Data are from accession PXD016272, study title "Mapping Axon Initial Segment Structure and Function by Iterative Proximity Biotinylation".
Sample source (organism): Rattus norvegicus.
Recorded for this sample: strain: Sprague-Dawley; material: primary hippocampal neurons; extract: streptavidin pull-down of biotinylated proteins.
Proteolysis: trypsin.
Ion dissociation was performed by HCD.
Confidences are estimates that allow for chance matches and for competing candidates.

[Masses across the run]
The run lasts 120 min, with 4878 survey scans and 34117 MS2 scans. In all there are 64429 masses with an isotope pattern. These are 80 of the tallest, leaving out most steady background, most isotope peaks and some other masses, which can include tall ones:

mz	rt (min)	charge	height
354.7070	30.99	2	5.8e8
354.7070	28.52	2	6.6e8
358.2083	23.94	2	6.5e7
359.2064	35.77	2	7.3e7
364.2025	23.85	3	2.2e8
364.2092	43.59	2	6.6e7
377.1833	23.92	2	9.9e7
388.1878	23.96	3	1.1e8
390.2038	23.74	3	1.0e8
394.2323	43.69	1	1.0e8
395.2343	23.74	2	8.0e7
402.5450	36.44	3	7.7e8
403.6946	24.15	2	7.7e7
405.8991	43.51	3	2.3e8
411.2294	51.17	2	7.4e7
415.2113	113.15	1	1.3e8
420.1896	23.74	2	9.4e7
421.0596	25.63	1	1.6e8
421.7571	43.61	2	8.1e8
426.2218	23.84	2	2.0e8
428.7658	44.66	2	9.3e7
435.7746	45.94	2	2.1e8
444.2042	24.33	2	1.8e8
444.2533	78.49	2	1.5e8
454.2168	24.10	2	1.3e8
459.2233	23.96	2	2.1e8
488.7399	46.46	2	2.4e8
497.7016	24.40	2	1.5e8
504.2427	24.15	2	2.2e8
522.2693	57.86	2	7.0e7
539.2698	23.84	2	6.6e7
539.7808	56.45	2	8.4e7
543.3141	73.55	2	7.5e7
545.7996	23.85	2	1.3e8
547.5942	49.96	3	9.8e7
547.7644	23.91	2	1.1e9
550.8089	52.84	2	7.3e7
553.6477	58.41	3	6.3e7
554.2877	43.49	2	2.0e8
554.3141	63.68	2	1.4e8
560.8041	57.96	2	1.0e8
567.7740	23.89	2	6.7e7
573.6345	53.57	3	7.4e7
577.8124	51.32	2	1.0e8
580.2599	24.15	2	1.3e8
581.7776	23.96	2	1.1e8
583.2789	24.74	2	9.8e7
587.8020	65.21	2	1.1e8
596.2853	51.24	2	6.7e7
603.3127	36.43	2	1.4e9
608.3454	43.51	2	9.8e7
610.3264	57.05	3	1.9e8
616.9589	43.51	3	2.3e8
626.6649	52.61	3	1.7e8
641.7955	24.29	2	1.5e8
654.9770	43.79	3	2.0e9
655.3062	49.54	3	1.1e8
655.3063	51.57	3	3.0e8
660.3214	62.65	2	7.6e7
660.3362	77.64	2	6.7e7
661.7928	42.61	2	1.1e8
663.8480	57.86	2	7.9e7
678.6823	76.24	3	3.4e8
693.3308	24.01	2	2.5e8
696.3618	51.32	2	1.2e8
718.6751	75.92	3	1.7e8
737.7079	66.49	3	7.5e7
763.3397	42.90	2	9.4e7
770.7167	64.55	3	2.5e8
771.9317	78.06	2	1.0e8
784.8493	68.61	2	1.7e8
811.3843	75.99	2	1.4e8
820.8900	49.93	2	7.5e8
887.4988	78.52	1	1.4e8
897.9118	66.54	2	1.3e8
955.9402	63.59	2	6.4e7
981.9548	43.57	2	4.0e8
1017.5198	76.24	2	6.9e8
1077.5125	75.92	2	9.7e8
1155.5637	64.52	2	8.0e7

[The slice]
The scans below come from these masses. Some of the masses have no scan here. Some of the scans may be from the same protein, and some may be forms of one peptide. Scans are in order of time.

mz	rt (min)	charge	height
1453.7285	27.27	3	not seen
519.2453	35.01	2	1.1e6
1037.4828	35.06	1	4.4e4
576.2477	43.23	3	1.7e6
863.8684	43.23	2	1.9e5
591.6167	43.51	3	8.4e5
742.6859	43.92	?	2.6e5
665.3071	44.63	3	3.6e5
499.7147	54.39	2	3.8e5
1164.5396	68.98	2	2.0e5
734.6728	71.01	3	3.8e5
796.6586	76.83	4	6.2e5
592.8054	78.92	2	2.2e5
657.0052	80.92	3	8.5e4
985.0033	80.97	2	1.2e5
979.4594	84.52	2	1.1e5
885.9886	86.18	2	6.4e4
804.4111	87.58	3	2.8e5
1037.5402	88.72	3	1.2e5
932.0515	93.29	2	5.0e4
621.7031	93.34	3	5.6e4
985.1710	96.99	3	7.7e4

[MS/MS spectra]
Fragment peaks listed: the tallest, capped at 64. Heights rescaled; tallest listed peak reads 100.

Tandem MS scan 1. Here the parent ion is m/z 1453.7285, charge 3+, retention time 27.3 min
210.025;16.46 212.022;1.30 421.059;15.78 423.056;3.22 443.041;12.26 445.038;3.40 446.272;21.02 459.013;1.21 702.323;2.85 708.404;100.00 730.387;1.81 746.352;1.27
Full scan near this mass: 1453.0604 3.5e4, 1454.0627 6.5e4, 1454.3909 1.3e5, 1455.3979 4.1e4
Identified fragments: -
Proposed sequence: not identified

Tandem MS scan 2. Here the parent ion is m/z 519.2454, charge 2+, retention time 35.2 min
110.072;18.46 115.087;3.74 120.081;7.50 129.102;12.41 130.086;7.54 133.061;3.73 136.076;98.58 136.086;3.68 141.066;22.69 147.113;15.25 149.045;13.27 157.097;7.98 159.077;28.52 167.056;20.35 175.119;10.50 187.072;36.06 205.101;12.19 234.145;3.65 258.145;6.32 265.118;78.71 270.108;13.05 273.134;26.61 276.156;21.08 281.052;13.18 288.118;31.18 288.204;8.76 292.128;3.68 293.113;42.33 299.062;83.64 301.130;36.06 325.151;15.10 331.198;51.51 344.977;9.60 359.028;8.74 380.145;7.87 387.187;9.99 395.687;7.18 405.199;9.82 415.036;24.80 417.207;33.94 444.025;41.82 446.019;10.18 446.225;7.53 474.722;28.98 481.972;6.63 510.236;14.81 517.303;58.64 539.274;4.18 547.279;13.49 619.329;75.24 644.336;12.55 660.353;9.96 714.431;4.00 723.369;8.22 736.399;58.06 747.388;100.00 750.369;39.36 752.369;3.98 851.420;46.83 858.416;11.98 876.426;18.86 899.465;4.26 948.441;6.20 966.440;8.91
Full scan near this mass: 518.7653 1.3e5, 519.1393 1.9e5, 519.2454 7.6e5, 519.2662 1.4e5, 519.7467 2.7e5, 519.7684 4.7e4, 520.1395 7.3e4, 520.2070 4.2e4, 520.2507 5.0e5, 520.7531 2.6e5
Identified fragments:
147.113  y1
276.156  y2
405.199  y3
619.329  y5
750.369  y6
851.420  y7
966.440  y8
187.072  b2
288.118  b3
129.102  y1-18
130.086  y1-17
258.145  y2-18
387.187  y3-18
417.207  y7-18^2
948.441  y8-18
474.722  y8-18^2
270.108  b3-18
159.077  a2
510.236  precursor-18^2
Proposed sequence: ADTMTLEEK, 99%
From: Neuronal-specific septin-3 (Septin3, Q9WU34)

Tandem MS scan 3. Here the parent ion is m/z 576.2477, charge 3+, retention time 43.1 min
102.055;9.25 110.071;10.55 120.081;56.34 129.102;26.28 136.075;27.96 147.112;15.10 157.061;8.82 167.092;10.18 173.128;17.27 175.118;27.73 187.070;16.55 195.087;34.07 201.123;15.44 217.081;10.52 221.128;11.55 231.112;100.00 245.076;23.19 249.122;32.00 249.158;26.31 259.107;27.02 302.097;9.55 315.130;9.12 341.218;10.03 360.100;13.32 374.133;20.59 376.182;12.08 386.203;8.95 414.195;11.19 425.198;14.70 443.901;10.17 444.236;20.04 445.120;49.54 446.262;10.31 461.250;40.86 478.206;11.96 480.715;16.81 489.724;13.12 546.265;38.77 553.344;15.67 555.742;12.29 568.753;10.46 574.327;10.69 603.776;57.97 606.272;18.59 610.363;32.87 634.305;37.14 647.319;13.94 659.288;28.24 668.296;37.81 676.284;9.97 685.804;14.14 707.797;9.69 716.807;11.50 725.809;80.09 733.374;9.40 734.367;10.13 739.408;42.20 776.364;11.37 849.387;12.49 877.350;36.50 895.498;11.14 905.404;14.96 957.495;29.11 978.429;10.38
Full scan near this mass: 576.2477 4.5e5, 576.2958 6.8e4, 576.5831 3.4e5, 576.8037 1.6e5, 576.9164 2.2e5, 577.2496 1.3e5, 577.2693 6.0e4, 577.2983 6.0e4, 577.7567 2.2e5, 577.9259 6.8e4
Identified fragments:
147.112  y1
376.182  y3
606.272  y5
734.367  y6
849.387  y7
425.198  y7^2
978.429  y8
489.724  y8^2
546.265  y9^2
603.776  y10^2
668.296  y11^2
725.809  y12^2
676.284  b11^2
129.102  y1-18
480.715  y8-18^2
659.288  y11-18^2
716.807  y12-18^2
259.107  b2-18
374.133  b3-18
102.055  a1
249.122  a2
360.100  DED internal
120.081  imm(F)
Proposed sequence: EFDEDLEDKTENDK, 99%
From: Neuronal-specific septin-3 (Septin3, Q9WU34)

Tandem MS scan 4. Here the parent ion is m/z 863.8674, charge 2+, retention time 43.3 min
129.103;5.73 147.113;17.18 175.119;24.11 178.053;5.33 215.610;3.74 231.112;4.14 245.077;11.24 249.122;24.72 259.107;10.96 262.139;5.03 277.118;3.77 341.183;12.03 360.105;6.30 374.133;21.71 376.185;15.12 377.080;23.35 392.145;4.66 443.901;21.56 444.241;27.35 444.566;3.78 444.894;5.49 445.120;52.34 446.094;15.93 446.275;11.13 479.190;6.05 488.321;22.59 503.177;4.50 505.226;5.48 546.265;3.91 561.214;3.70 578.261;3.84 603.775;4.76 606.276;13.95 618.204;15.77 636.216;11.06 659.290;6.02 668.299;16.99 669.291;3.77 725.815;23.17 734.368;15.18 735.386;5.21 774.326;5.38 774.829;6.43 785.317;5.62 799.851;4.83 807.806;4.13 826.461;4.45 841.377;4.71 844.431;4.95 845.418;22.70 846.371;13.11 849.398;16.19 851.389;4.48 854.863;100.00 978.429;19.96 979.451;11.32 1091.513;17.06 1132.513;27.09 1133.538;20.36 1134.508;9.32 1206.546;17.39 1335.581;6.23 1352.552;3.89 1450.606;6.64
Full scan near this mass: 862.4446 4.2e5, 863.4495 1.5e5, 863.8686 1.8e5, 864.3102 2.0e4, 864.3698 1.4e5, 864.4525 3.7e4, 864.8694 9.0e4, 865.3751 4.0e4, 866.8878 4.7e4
Same neutral mass as scan 3, at another charge and at about the same time. Recurring here: scan 3's y5, y6, y7, y8, y9^2, y10^2, y11^2 and y12^2.
Identified fragments:
147.113  y1
262.139  y2
376.185  y3
505.226  y4
606.276  y5
734.368  y6
849.398  y7
978.429  y8
1091.513  y9
546.265  y9^2
1206.546  y10
603.775  y10^2
1335.581  y11
668.299  y11^2
1450.606  y12
725.815  y12^2
277.118  b2
392.145  b3
636.216  b5
129.103  y1-18
659.290  y11-18^2
259.107  b2-18
374.133  b3-18
503.177  b4-18
618.204  b5-18
249.122  a2
854.863  precursor-18^2
245.077  DE internal
360.105  DED internal
Proposed sequence: EFDEDLEDKTENDK, 99%
From: Neuronal-specific septin-3 (Septin3, Q9WU34)

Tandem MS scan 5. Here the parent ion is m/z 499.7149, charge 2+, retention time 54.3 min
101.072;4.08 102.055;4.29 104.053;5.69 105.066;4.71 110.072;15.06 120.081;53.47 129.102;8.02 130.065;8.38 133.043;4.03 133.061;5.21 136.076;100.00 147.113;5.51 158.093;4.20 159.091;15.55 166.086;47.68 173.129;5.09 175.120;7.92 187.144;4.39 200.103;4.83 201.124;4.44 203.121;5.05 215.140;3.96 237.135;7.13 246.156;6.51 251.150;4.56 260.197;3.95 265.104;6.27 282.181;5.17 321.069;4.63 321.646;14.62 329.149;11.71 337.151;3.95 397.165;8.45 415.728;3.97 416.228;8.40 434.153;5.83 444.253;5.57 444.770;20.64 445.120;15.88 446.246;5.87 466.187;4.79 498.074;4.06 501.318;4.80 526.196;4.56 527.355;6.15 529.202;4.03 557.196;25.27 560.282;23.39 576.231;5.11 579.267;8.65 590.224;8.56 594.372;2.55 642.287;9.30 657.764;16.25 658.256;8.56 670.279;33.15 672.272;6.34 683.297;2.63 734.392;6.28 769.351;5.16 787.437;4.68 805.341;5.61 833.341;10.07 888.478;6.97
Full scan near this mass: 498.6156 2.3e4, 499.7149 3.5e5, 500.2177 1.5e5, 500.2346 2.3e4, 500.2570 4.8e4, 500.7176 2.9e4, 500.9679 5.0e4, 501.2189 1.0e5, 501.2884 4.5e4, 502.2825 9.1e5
Identified fragments:
166.086  y1
329.149  y2
237.135  b2
397.165  b3
557.196  b4
670.279  b5
833.341  b6
529.202  a4
642.287  a5
321.069  C(+57.02)C(+57.02) internal
434.153  C(+57.02)C(+57.02)L internal
110.072  imm(H)
120.081  imm(F)
133.043  imm(C(cam))
136.076  imm(Y)
Proposed sequence: VHC(+57.02)C(+57.02)LYF, 90%
From: Neuronal-specific septin-3 (Septin3, Q9WU34) (or a close relative)

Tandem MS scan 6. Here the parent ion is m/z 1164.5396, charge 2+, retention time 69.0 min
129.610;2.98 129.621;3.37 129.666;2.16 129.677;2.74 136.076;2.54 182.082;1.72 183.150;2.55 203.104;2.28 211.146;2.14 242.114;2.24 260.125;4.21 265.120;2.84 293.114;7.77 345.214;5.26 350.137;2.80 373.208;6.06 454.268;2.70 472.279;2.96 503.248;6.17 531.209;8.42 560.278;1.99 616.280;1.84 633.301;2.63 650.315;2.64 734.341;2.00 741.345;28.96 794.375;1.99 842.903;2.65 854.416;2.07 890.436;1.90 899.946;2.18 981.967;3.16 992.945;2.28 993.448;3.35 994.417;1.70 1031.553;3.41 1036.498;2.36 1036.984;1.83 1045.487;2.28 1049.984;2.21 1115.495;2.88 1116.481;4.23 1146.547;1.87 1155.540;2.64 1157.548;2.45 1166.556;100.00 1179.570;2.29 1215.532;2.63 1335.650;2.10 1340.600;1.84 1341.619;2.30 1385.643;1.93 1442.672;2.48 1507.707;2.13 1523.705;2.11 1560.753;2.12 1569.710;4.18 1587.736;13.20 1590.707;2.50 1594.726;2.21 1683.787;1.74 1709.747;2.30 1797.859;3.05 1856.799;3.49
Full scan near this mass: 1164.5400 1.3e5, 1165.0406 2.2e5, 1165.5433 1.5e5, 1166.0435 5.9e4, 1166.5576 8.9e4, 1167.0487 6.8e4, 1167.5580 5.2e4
Identified fragments:
182.082  y1
531.209  y4
741.345  y6
1179.570  y10
1335.650  y12
1507.707  y14
1594.726  y15
1709.747  y16
1856.799  y17
203.104  b2
260.125  b3
373.208  b4
472.279  b5
734.341  b7
1587.736  b16
794.375  b16^2
842.903  b17^2
1797.859  b18
1045.487  b20^2
350.137  y3-18
242.114  b3-18
454.268  b5-18
1569.710  b16-18
890.436  b18-18^2
1036.498  b20-18^2
345.214  a4
1155.540  precursor-18^2
503.248  PIYE internal
136.076  imm(Y)
Proposed sequence: TTGIVM(+15.99)DSGDGVTHTVPIYEGY, 99%
From: Actin, cytoplasmic 2 (Actg1, P63259) (or a close relative)

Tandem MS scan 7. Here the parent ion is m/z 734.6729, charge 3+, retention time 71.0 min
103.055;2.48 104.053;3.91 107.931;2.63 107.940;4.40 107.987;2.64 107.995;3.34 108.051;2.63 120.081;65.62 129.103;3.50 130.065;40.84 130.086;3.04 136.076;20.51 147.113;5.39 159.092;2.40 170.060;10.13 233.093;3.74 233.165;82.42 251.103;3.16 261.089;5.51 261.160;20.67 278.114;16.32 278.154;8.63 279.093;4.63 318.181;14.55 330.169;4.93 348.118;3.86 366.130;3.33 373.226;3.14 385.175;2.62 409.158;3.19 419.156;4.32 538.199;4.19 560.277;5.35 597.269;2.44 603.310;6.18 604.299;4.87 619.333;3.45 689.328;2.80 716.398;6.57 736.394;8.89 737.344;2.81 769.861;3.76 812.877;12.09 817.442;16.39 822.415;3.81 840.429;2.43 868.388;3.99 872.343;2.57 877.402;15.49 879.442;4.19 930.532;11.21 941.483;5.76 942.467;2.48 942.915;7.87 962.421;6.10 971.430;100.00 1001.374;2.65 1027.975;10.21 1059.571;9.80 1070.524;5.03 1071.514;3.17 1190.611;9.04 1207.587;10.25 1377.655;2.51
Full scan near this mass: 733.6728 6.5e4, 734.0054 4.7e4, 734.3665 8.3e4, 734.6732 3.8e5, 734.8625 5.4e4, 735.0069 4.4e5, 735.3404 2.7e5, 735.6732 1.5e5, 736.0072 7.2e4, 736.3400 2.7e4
Identified fragments:
147.113  y1
278.154  y2
840.429  y7
941.483  y8
1070.524  y9
1207.587  y10
604.299  y10^2
812.877  y14^2
877.402  y15^2
942.915  y16^2
971.430  y17^2
1027.975  y18^2
261.160  b2
318.181  b3
129.103  y1-18
130.086  y1-17
373.226  y3-18
822.415  y7-18
868.388  y15-18^2
962.421  y17-18^2
233.165  a2
261.089  ME internal
104.053  imm(M)
120.081  imm(F)
Proposed sequence: FLGMESC(+57.02)GIHETTFNSIMK, 99%
From: Actin, cytoplasmic 2 (Actg1, P63259) (or a close relative)

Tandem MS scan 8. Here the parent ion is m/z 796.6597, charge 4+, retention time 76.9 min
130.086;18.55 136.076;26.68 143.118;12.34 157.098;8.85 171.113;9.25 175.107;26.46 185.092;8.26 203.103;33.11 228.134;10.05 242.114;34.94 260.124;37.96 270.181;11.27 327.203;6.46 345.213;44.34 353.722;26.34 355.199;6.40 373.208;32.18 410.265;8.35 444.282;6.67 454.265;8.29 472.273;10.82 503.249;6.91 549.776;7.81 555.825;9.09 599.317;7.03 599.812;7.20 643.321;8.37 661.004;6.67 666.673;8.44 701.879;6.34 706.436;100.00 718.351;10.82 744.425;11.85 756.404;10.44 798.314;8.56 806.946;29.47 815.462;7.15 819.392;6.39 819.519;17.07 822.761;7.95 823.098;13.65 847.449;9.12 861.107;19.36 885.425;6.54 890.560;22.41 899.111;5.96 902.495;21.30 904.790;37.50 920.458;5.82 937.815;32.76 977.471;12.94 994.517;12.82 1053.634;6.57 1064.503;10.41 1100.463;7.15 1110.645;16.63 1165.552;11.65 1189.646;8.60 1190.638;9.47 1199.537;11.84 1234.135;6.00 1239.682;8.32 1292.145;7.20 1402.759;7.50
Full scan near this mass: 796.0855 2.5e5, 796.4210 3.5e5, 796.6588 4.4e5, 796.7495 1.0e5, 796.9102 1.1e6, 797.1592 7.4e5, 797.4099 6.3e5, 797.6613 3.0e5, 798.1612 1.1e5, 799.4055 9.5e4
Relative to scan 6, this peptide measures about 855.55 Da heavier. Recurring here: scan 6's b2, b3, b4 and b5.
Identified fragments:
706.436  y6
353.722  y6^2
819.519  y7
410.265  y7^2
890.560  y8
1053.634  y9
1110.645  y10
555.825  y10^2
1239.682  y11
1402.759  y12
701.879  y12^2
806.946  y14^2
822.761  y23^3
861.107  y24^3
904.790  y25^3
937.815  y26^3
994.517  y28^3
203.103  b2
260.124  b3
373.208  b4
472.273  b5
718.351  b7
345.213  y6-17^2
185.092  b2-18
242.114  b3-18
355.199  b4-18
454.265  b5-18
175.107  a2
444.282  a5
143.118  GI-28 internal
157.098  GV internal
171.113  GI internal
270.181  GIV internal
503.249  PIYE internal
136.076  imm(Y)
823.098  y23^3 13C
Proposed sequence: TTGIVMDSGDGVTHTVPIYEGYALPHAILR, 90%
From: Actin, cytoplasmic 2 (Actg1, P63259) (or a close relative)

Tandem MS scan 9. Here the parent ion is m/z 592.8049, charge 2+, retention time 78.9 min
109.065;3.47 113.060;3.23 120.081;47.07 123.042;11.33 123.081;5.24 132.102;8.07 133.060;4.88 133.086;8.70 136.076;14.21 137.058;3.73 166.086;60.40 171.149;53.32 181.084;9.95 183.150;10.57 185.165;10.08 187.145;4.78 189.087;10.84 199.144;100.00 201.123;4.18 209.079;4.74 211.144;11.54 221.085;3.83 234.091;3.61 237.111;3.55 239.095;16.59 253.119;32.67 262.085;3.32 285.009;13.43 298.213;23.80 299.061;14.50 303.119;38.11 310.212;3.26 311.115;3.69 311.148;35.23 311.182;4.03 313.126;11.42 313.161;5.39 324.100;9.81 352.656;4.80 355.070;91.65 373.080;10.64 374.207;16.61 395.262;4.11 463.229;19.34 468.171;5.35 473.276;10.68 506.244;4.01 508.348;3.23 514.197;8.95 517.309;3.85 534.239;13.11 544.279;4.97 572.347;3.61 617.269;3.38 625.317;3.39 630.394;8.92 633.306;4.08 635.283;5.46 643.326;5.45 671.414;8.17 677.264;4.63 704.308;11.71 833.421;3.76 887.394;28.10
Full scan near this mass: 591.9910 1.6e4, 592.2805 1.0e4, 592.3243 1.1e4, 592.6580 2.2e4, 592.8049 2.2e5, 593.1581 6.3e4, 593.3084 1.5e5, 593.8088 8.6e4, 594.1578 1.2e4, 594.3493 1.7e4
Identified fragments:
166.086  y1
253.119  y2
514.197  y4
677.264  y5
887.394  y7
199.144  b2
298.213  b3
395.262  b4
508.348  b5
671.414  b6
171.149  a2
183.150  PI-28 internal
189.087  TS internal
211.144  PI internal
234.091  C(+57.02)T-28 internal
262.085  C(+57.02)T internal
310.212  VPI internal
324.100  YC(+57.02) internal
374.207  PIY internal
473.276  VPIY internal
534.239  PIYC(+57.02) internal
635.283  PIYC(+57.02)T internal
120.081  imm(F)
136.076  imm(Y)
Proposed sequence: VVVPIYC(+57.02)TSF, 99%
From: Calcium homeostasis endoplasmic reticulum protein (Cherp, D3ZAX5)

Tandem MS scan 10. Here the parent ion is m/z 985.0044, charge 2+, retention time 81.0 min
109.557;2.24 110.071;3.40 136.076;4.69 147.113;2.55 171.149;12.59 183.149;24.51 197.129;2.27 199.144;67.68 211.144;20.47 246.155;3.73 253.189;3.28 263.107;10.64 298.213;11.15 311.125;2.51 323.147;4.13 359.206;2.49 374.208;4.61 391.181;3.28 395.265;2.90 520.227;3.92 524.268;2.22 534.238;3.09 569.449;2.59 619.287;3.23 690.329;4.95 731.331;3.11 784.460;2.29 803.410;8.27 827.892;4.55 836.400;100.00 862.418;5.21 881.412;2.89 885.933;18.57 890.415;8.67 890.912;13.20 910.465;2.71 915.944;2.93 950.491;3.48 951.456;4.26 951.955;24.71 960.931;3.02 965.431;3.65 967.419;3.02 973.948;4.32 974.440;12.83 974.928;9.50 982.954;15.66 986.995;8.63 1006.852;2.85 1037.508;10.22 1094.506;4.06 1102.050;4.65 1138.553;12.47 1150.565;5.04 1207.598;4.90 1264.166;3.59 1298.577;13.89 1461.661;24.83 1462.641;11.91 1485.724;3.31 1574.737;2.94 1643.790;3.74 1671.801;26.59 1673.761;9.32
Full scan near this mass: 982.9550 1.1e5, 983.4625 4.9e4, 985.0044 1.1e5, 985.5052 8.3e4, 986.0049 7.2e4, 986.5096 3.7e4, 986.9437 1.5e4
Relative to scan 9, this peptide measures about 784.40 Da heavier. Recurring here: scan 9's b2, b3 and b4. Shifted by that mass: scan 9's y1 to 950.491 (y8 here), y2 to 1037.508 (y9 here), y4 to 1298.577 (y11 here), y5 to 1461.661 (y12 here), y7 to 1671.801 (y14 here).
Identified fragments:
147.113  y1
391.181  y3
520.227  y4
619.287  y5
690.329  y6
803.410  y7
950.491  y8
1037.508  y9
1138.553  y10
1298.577  y11
1461.661  y12
731.331  y12^2
1574.737  y13
1671.801  y14
836.400  y14^2
885.933  y15^2
199.144  b2
298.213  b3
395.265  b4
827.892  y14-17^2
171.149  a2
183.149  PI-28 internal
197.129  VP internal
211.144  PI internal
374.208  PIY internal
534.238  PIYC(+57.02) internal
136.076  imm(Y)
Proposed sequence: VVVPIYC(+57.02)TSFLAVEEDK, 99%
From: Calcium homeostasis endoplasmic reticulum protein (Cherp, D3ZAX5)

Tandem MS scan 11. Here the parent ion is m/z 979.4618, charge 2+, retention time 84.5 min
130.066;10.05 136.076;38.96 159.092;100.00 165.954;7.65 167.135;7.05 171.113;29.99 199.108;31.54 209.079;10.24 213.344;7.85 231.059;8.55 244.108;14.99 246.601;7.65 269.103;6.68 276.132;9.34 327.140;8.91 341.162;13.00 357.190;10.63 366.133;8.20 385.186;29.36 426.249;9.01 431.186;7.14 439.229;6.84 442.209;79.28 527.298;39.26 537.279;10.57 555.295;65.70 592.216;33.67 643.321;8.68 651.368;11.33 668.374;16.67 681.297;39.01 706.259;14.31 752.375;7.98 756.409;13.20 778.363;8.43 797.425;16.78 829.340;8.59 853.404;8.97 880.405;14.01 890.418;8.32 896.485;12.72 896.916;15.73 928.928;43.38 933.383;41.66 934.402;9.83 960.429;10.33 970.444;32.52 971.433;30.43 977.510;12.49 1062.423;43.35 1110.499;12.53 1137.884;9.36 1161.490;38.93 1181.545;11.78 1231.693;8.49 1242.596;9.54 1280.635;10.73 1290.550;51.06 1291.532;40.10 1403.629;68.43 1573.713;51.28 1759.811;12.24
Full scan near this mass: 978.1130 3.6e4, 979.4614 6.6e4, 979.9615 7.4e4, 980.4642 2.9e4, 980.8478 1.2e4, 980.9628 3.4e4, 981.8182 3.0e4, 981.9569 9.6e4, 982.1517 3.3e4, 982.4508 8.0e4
Identified fragments:
592.216  y4
706.259  y5
933.383  y7
1062.423  y8
1161.490  y9
1290.550  y10
1403.629  y11
1573.713  y13
1759.811  y14
880.405  y14^2
928.928  y15^2
199.108  b2
385.186  b3
442.209  b4
555.295  b5
668.374  b6
797.425  b7
896.485  b8
752.375  b13^2
896.916  b15^2
778.363  y13-18^2
537.279  b5-18
171.113  a2
357.190  a3
527.298  a5
970.444  precursor-18^2
244.108  WG internal
341.162  PWG internal
159.092  imm(W)
Proposed sequence: TPWGIIEVENLNHC(+57.02)EF, 99%
From: Neuronal-specific septin-3 (Septin3, Q9WU34)

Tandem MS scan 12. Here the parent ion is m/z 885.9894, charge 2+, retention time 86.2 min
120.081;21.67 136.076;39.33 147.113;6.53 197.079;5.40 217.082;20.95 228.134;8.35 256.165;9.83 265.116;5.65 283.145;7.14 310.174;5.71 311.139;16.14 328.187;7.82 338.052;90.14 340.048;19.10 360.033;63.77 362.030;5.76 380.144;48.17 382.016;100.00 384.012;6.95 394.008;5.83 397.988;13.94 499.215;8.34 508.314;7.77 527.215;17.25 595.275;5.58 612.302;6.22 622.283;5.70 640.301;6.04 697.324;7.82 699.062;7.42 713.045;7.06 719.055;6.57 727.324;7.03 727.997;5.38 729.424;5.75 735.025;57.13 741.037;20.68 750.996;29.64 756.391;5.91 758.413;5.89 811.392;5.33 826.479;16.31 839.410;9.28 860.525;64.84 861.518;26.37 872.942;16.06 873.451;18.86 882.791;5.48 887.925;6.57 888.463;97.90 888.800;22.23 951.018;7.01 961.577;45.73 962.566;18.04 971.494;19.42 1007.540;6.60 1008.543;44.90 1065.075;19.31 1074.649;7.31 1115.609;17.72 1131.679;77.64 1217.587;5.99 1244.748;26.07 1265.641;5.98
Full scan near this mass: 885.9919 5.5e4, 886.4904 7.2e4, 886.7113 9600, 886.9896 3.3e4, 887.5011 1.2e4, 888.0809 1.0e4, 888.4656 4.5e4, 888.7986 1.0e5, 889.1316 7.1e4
Identified fragments:
147.113  y1
310.174  y2
508.314  y4
860.525  y8
961.577  y9
1074.649  y10
1131.679  y11
1244.748  y12
217.082  b2
380.144  b3
527.215  b4
640.301  b5
697.324  b6
622.283  b5-18
612.302  a5
256.165  VGV internal
120.081  imm(F)
136.076  imm(Y)
Proposed sequence: SEYFLGLTPVGVVVYK, 99%
From: Band 4.1-like protein 4A (Epb41l4a, A0A0G2JW20)

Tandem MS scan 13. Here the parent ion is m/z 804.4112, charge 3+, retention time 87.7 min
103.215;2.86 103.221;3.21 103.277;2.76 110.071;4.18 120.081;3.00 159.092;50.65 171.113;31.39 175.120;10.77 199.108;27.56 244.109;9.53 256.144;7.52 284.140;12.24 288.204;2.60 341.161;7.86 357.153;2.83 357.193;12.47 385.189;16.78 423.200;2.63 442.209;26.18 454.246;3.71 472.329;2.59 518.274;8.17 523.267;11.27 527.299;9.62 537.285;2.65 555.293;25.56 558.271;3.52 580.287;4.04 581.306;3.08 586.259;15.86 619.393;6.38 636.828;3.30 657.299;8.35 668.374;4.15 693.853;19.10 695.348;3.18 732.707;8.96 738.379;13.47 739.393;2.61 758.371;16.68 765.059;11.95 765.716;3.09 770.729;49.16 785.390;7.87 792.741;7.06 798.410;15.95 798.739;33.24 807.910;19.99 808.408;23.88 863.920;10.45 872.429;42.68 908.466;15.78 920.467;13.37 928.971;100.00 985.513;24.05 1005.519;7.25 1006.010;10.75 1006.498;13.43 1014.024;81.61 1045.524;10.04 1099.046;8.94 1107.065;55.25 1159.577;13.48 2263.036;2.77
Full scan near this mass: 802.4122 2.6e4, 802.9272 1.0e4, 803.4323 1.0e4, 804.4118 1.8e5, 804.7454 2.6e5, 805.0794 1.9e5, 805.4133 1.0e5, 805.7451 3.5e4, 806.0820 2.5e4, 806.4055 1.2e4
Compared with scan 11, the neutral mass is about 453.30 Da heavier. Shared peaks include that scan's b2, b3, b4, b5 and b6. Moved by the same mass, divided by the ion's charge: scan 11's y4 to 1045.524 (y8 here), y5 to 1159.577 (y9 here), y14^2 to 1107.065 (y18^2 here).
Identified fragments:
175.120  y1
288.204  y2
472.329  y4
619.393  y5
908.466  y7
1045.524  y8
523.267  y8^2
1159.577  y9
580.287  y9^2
636.828  y10^2
693.853  y11^2
758.371  y12^2
807.910  y13^2
872.429  y14^2
928.971  y15^2
985.513  y16^2
1014.024  y17^2
1107.065  y18^2
738.379  y18^3
770.729  y19^3
199.108  b2
385.189  b3
442.209  b4
555.293  b5
668.374  b6
863.920  y14-17^2
920.467  y15-17^2
1005.519  y17-17^2
537.285  b5-18
171.113  a2
357.193  a3
527.299  a5
798.410  precursor-18^3
798.739  precursor-17^3
244.109  WG internal
256.144  PW-28 internal
284.140  PW internal
341.161  PWG internal
454.246  PWGI internal
110.071  imm(H)
120.081  imm(F)
159.092  imm(W)
808.408  y13^2 13C
Proposed sequence: TPWGIIEVENLNHC(+57.02)EFALLR, 99%
From: Neuronal-specific septin-3 (Septin3, Q9WU34)

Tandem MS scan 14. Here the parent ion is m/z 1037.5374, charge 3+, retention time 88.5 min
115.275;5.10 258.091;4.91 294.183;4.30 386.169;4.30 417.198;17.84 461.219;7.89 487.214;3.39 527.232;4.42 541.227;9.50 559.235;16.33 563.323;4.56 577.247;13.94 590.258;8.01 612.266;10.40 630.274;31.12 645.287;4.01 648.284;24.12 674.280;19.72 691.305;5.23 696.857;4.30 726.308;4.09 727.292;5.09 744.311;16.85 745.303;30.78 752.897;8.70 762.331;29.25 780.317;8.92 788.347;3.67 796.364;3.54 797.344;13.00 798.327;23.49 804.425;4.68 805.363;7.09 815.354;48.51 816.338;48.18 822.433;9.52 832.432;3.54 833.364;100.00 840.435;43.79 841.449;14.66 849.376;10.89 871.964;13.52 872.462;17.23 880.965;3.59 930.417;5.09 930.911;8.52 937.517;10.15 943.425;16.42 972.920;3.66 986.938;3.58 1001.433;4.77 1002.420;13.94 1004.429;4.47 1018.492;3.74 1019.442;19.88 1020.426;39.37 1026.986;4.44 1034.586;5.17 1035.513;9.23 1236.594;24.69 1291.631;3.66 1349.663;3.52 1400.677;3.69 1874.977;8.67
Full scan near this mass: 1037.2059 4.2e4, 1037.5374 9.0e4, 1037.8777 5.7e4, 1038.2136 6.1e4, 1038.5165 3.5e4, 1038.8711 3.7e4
Identified fragments:
417.198  y4
674.280  y6
943.425  y9
1236.594  y12
1349.663  y13
840.435  b8
880.965  b18^2
937.517  b19^2
822.433  b8-18
871.964  b18-18^2
872.462  b18-17^2
294.183  PPV internal
527.232  PATPC(+57.02) internal
563.323  PPVPAT internal
Proposed sequence: RLNDNGGLPPGEGLLGTVLPPVPATPC(+57.02)PTAE as its M+1 isotope, 60%; or anything else, 40%
From: Neuronal-specific septin-3 (Septin3, Q9WU34), if the peptide is right

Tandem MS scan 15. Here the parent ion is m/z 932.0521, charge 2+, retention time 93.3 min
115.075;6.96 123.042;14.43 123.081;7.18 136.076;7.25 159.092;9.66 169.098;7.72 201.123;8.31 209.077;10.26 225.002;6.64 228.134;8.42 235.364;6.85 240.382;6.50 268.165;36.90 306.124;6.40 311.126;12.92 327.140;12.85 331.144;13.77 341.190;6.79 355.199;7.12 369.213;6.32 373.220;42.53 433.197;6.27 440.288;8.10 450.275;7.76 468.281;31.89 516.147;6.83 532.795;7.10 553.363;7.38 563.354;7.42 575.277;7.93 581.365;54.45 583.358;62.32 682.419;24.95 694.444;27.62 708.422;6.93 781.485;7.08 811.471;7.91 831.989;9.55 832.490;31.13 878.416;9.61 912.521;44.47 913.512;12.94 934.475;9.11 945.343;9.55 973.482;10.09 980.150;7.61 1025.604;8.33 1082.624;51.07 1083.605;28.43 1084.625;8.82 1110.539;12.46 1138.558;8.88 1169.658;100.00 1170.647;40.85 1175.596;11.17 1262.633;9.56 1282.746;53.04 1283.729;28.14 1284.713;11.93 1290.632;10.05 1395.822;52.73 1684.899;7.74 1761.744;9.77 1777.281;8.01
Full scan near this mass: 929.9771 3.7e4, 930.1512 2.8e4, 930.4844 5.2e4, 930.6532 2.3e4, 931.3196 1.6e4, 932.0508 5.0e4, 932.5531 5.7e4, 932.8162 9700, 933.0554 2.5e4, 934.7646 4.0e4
Identified fragments:
373.220  y3
583.358  y5
682.419  y6
811.471  y7
912.521  y8
1025.604  y9
1082.624  y10
1169.658  y11
1282.746  y12
1395.822  y13
831.989  y16^2
201.123  b2
369.213  b4
468.281  b5
581.365  b6
694.444  b7
781.485  b8
450.275  b5-18
563.354  b6-18
440.288  a5
169.098  PA internal
268.165  PAV internal
355.199  SPAV internal
Proposed sequence: LSPAVLLSGLTEVPIPTR, 99%
From: Electroneutral sodium bicarbonate exchanger 1 (Slc4a8, Q6RVG2)

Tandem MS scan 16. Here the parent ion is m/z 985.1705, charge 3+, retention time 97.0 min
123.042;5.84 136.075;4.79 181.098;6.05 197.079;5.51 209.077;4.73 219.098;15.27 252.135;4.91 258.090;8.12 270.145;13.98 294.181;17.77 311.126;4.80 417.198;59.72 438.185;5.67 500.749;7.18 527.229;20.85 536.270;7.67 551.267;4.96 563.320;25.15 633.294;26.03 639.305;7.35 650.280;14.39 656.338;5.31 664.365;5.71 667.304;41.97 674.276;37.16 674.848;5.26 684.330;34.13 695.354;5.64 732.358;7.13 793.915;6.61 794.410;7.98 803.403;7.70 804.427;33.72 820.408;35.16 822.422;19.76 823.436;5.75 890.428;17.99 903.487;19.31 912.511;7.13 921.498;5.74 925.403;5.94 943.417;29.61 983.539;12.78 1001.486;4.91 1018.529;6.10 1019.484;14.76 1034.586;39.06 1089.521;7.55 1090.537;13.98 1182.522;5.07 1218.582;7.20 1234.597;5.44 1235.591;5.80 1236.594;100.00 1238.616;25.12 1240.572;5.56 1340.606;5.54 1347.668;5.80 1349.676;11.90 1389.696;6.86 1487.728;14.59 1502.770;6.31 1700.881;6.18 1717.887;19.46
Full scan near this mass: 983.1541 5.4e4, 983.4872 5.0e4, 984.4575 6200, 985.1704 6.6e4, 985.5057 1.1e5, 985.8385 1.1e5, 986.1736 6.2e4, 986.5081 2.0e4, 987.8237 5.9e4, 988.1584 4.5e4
Identified fragments:
219.098  y2
417.198  y4
674.276  y6
943.417  y9
1236.594  y12
1349.676  y13
684.330  b7
1234.597  b13
925.403  y9-18
1218.582  y12-18
667.304  b7-17
1487.728  b16-18
1700.881  b18-17
656.338  a7
252.135  PPG internal
258.090  PC(+57.02) internal
270.145  PAT internal
294.181  PPV internal
527.229  PATPC(+57.02) internal
563.320  PPVPAT internal
1235.591  b13 13C
Proposed sequence: LNDNGGLPPGEGLLGTVLPPVPATPC(+57.02)PTAE, 90%
From: Neuronal-specific septin-3 (Septin3, Q9WU34)

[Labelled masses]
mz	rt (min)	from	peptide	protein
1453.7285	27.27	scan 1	unassigned	-
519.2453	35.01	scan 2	ADTMTLEEK	Septin3
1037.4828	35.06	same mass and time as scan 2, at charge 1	ADTMTLEEK	Septin3
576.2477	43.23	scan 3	EFDEDLEDKTENDK	Septin3
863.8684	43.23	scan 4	EFDEDLEDKTENDK	Septin3
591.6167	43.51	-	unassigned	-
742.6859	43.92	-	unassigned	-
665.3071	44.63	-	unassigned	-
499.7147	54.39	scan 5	VHC(+57.02)C(+57.02)LYF	Septin3 (or a close relative)
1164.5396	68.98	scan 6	TTGIVM(+15.99)DSGDGVTHTVPIYEGY	Actg1 (or a close relative)
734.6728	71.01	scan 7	FLGMESC(+57.02)GIHETTFNSIMK	Actg1 (or a close relative)
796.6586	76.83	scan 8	TTGIVMDSGDGVTHTVPIYEGYALPHAILR	Actg1 (or a close relative)
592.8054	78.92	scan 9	VVVPIYC(+57.02)TSF	Cherp
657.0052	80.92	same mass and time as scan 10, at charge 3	VVVPIYC(+57.02)TSFLAVEEDK	Cherp
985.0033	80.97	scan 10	VVVPIYC(+57.02)TSFLAVEEDK	Cherp
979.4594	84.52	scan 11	TPWGIIEVENLNHC(+57.02)EF	Septin3
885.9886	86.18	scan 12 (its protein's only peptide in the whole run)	SEYFLGLTPVGVVVYK	Epb41l4a (rests on one peptide)
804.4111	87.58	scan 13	TPWGIIEVENLNHC(+57.02)EFALLR	Septin3
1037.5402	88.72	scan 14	RLNDNGGLPPGEGLLGTVLPPVPATPC(+57.02)PTAE as its M+1 isotope (uncertain)	Septin3, if the peptide is right
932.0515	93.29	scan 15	LSPAVLLSGLTEVPIPTR	Slc4a8
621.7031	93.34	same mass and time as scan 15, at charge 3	LSPAVLLSGLTEVPIPTR	Slc4a8
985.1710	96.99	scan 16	LNDNGGLPPGEGLLGTVLPPVPATPC(+57.02)PTAE	Septin3

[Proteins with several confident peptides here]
- Scans 2, 3, 4, 5, 11, 13 and 16: 6 peptides of Neuronal-specific septin-3 (Septin3, Q9WU34). These scans cover residues 171-177, 209-217, 240-253, 282-301 and 329-358 of its 358 residues. 1 of the peptides could also come from a close relative. Scan 14 may belong here too.
- Scans 6, 7 and 8: 3 peptides of Actin, cytoplasmic 2 (Actg1, P63259). These scans cover residues 148-177 and 266-284 of its 375 residues. Each could also come from a close relative.
- Scans 9 and 10: 2 peptides of Calcium homeostasis endoplasmic reticulum protein (Cherp, D3ZAX5). These scans cover residues 245-261 of its 940 residues.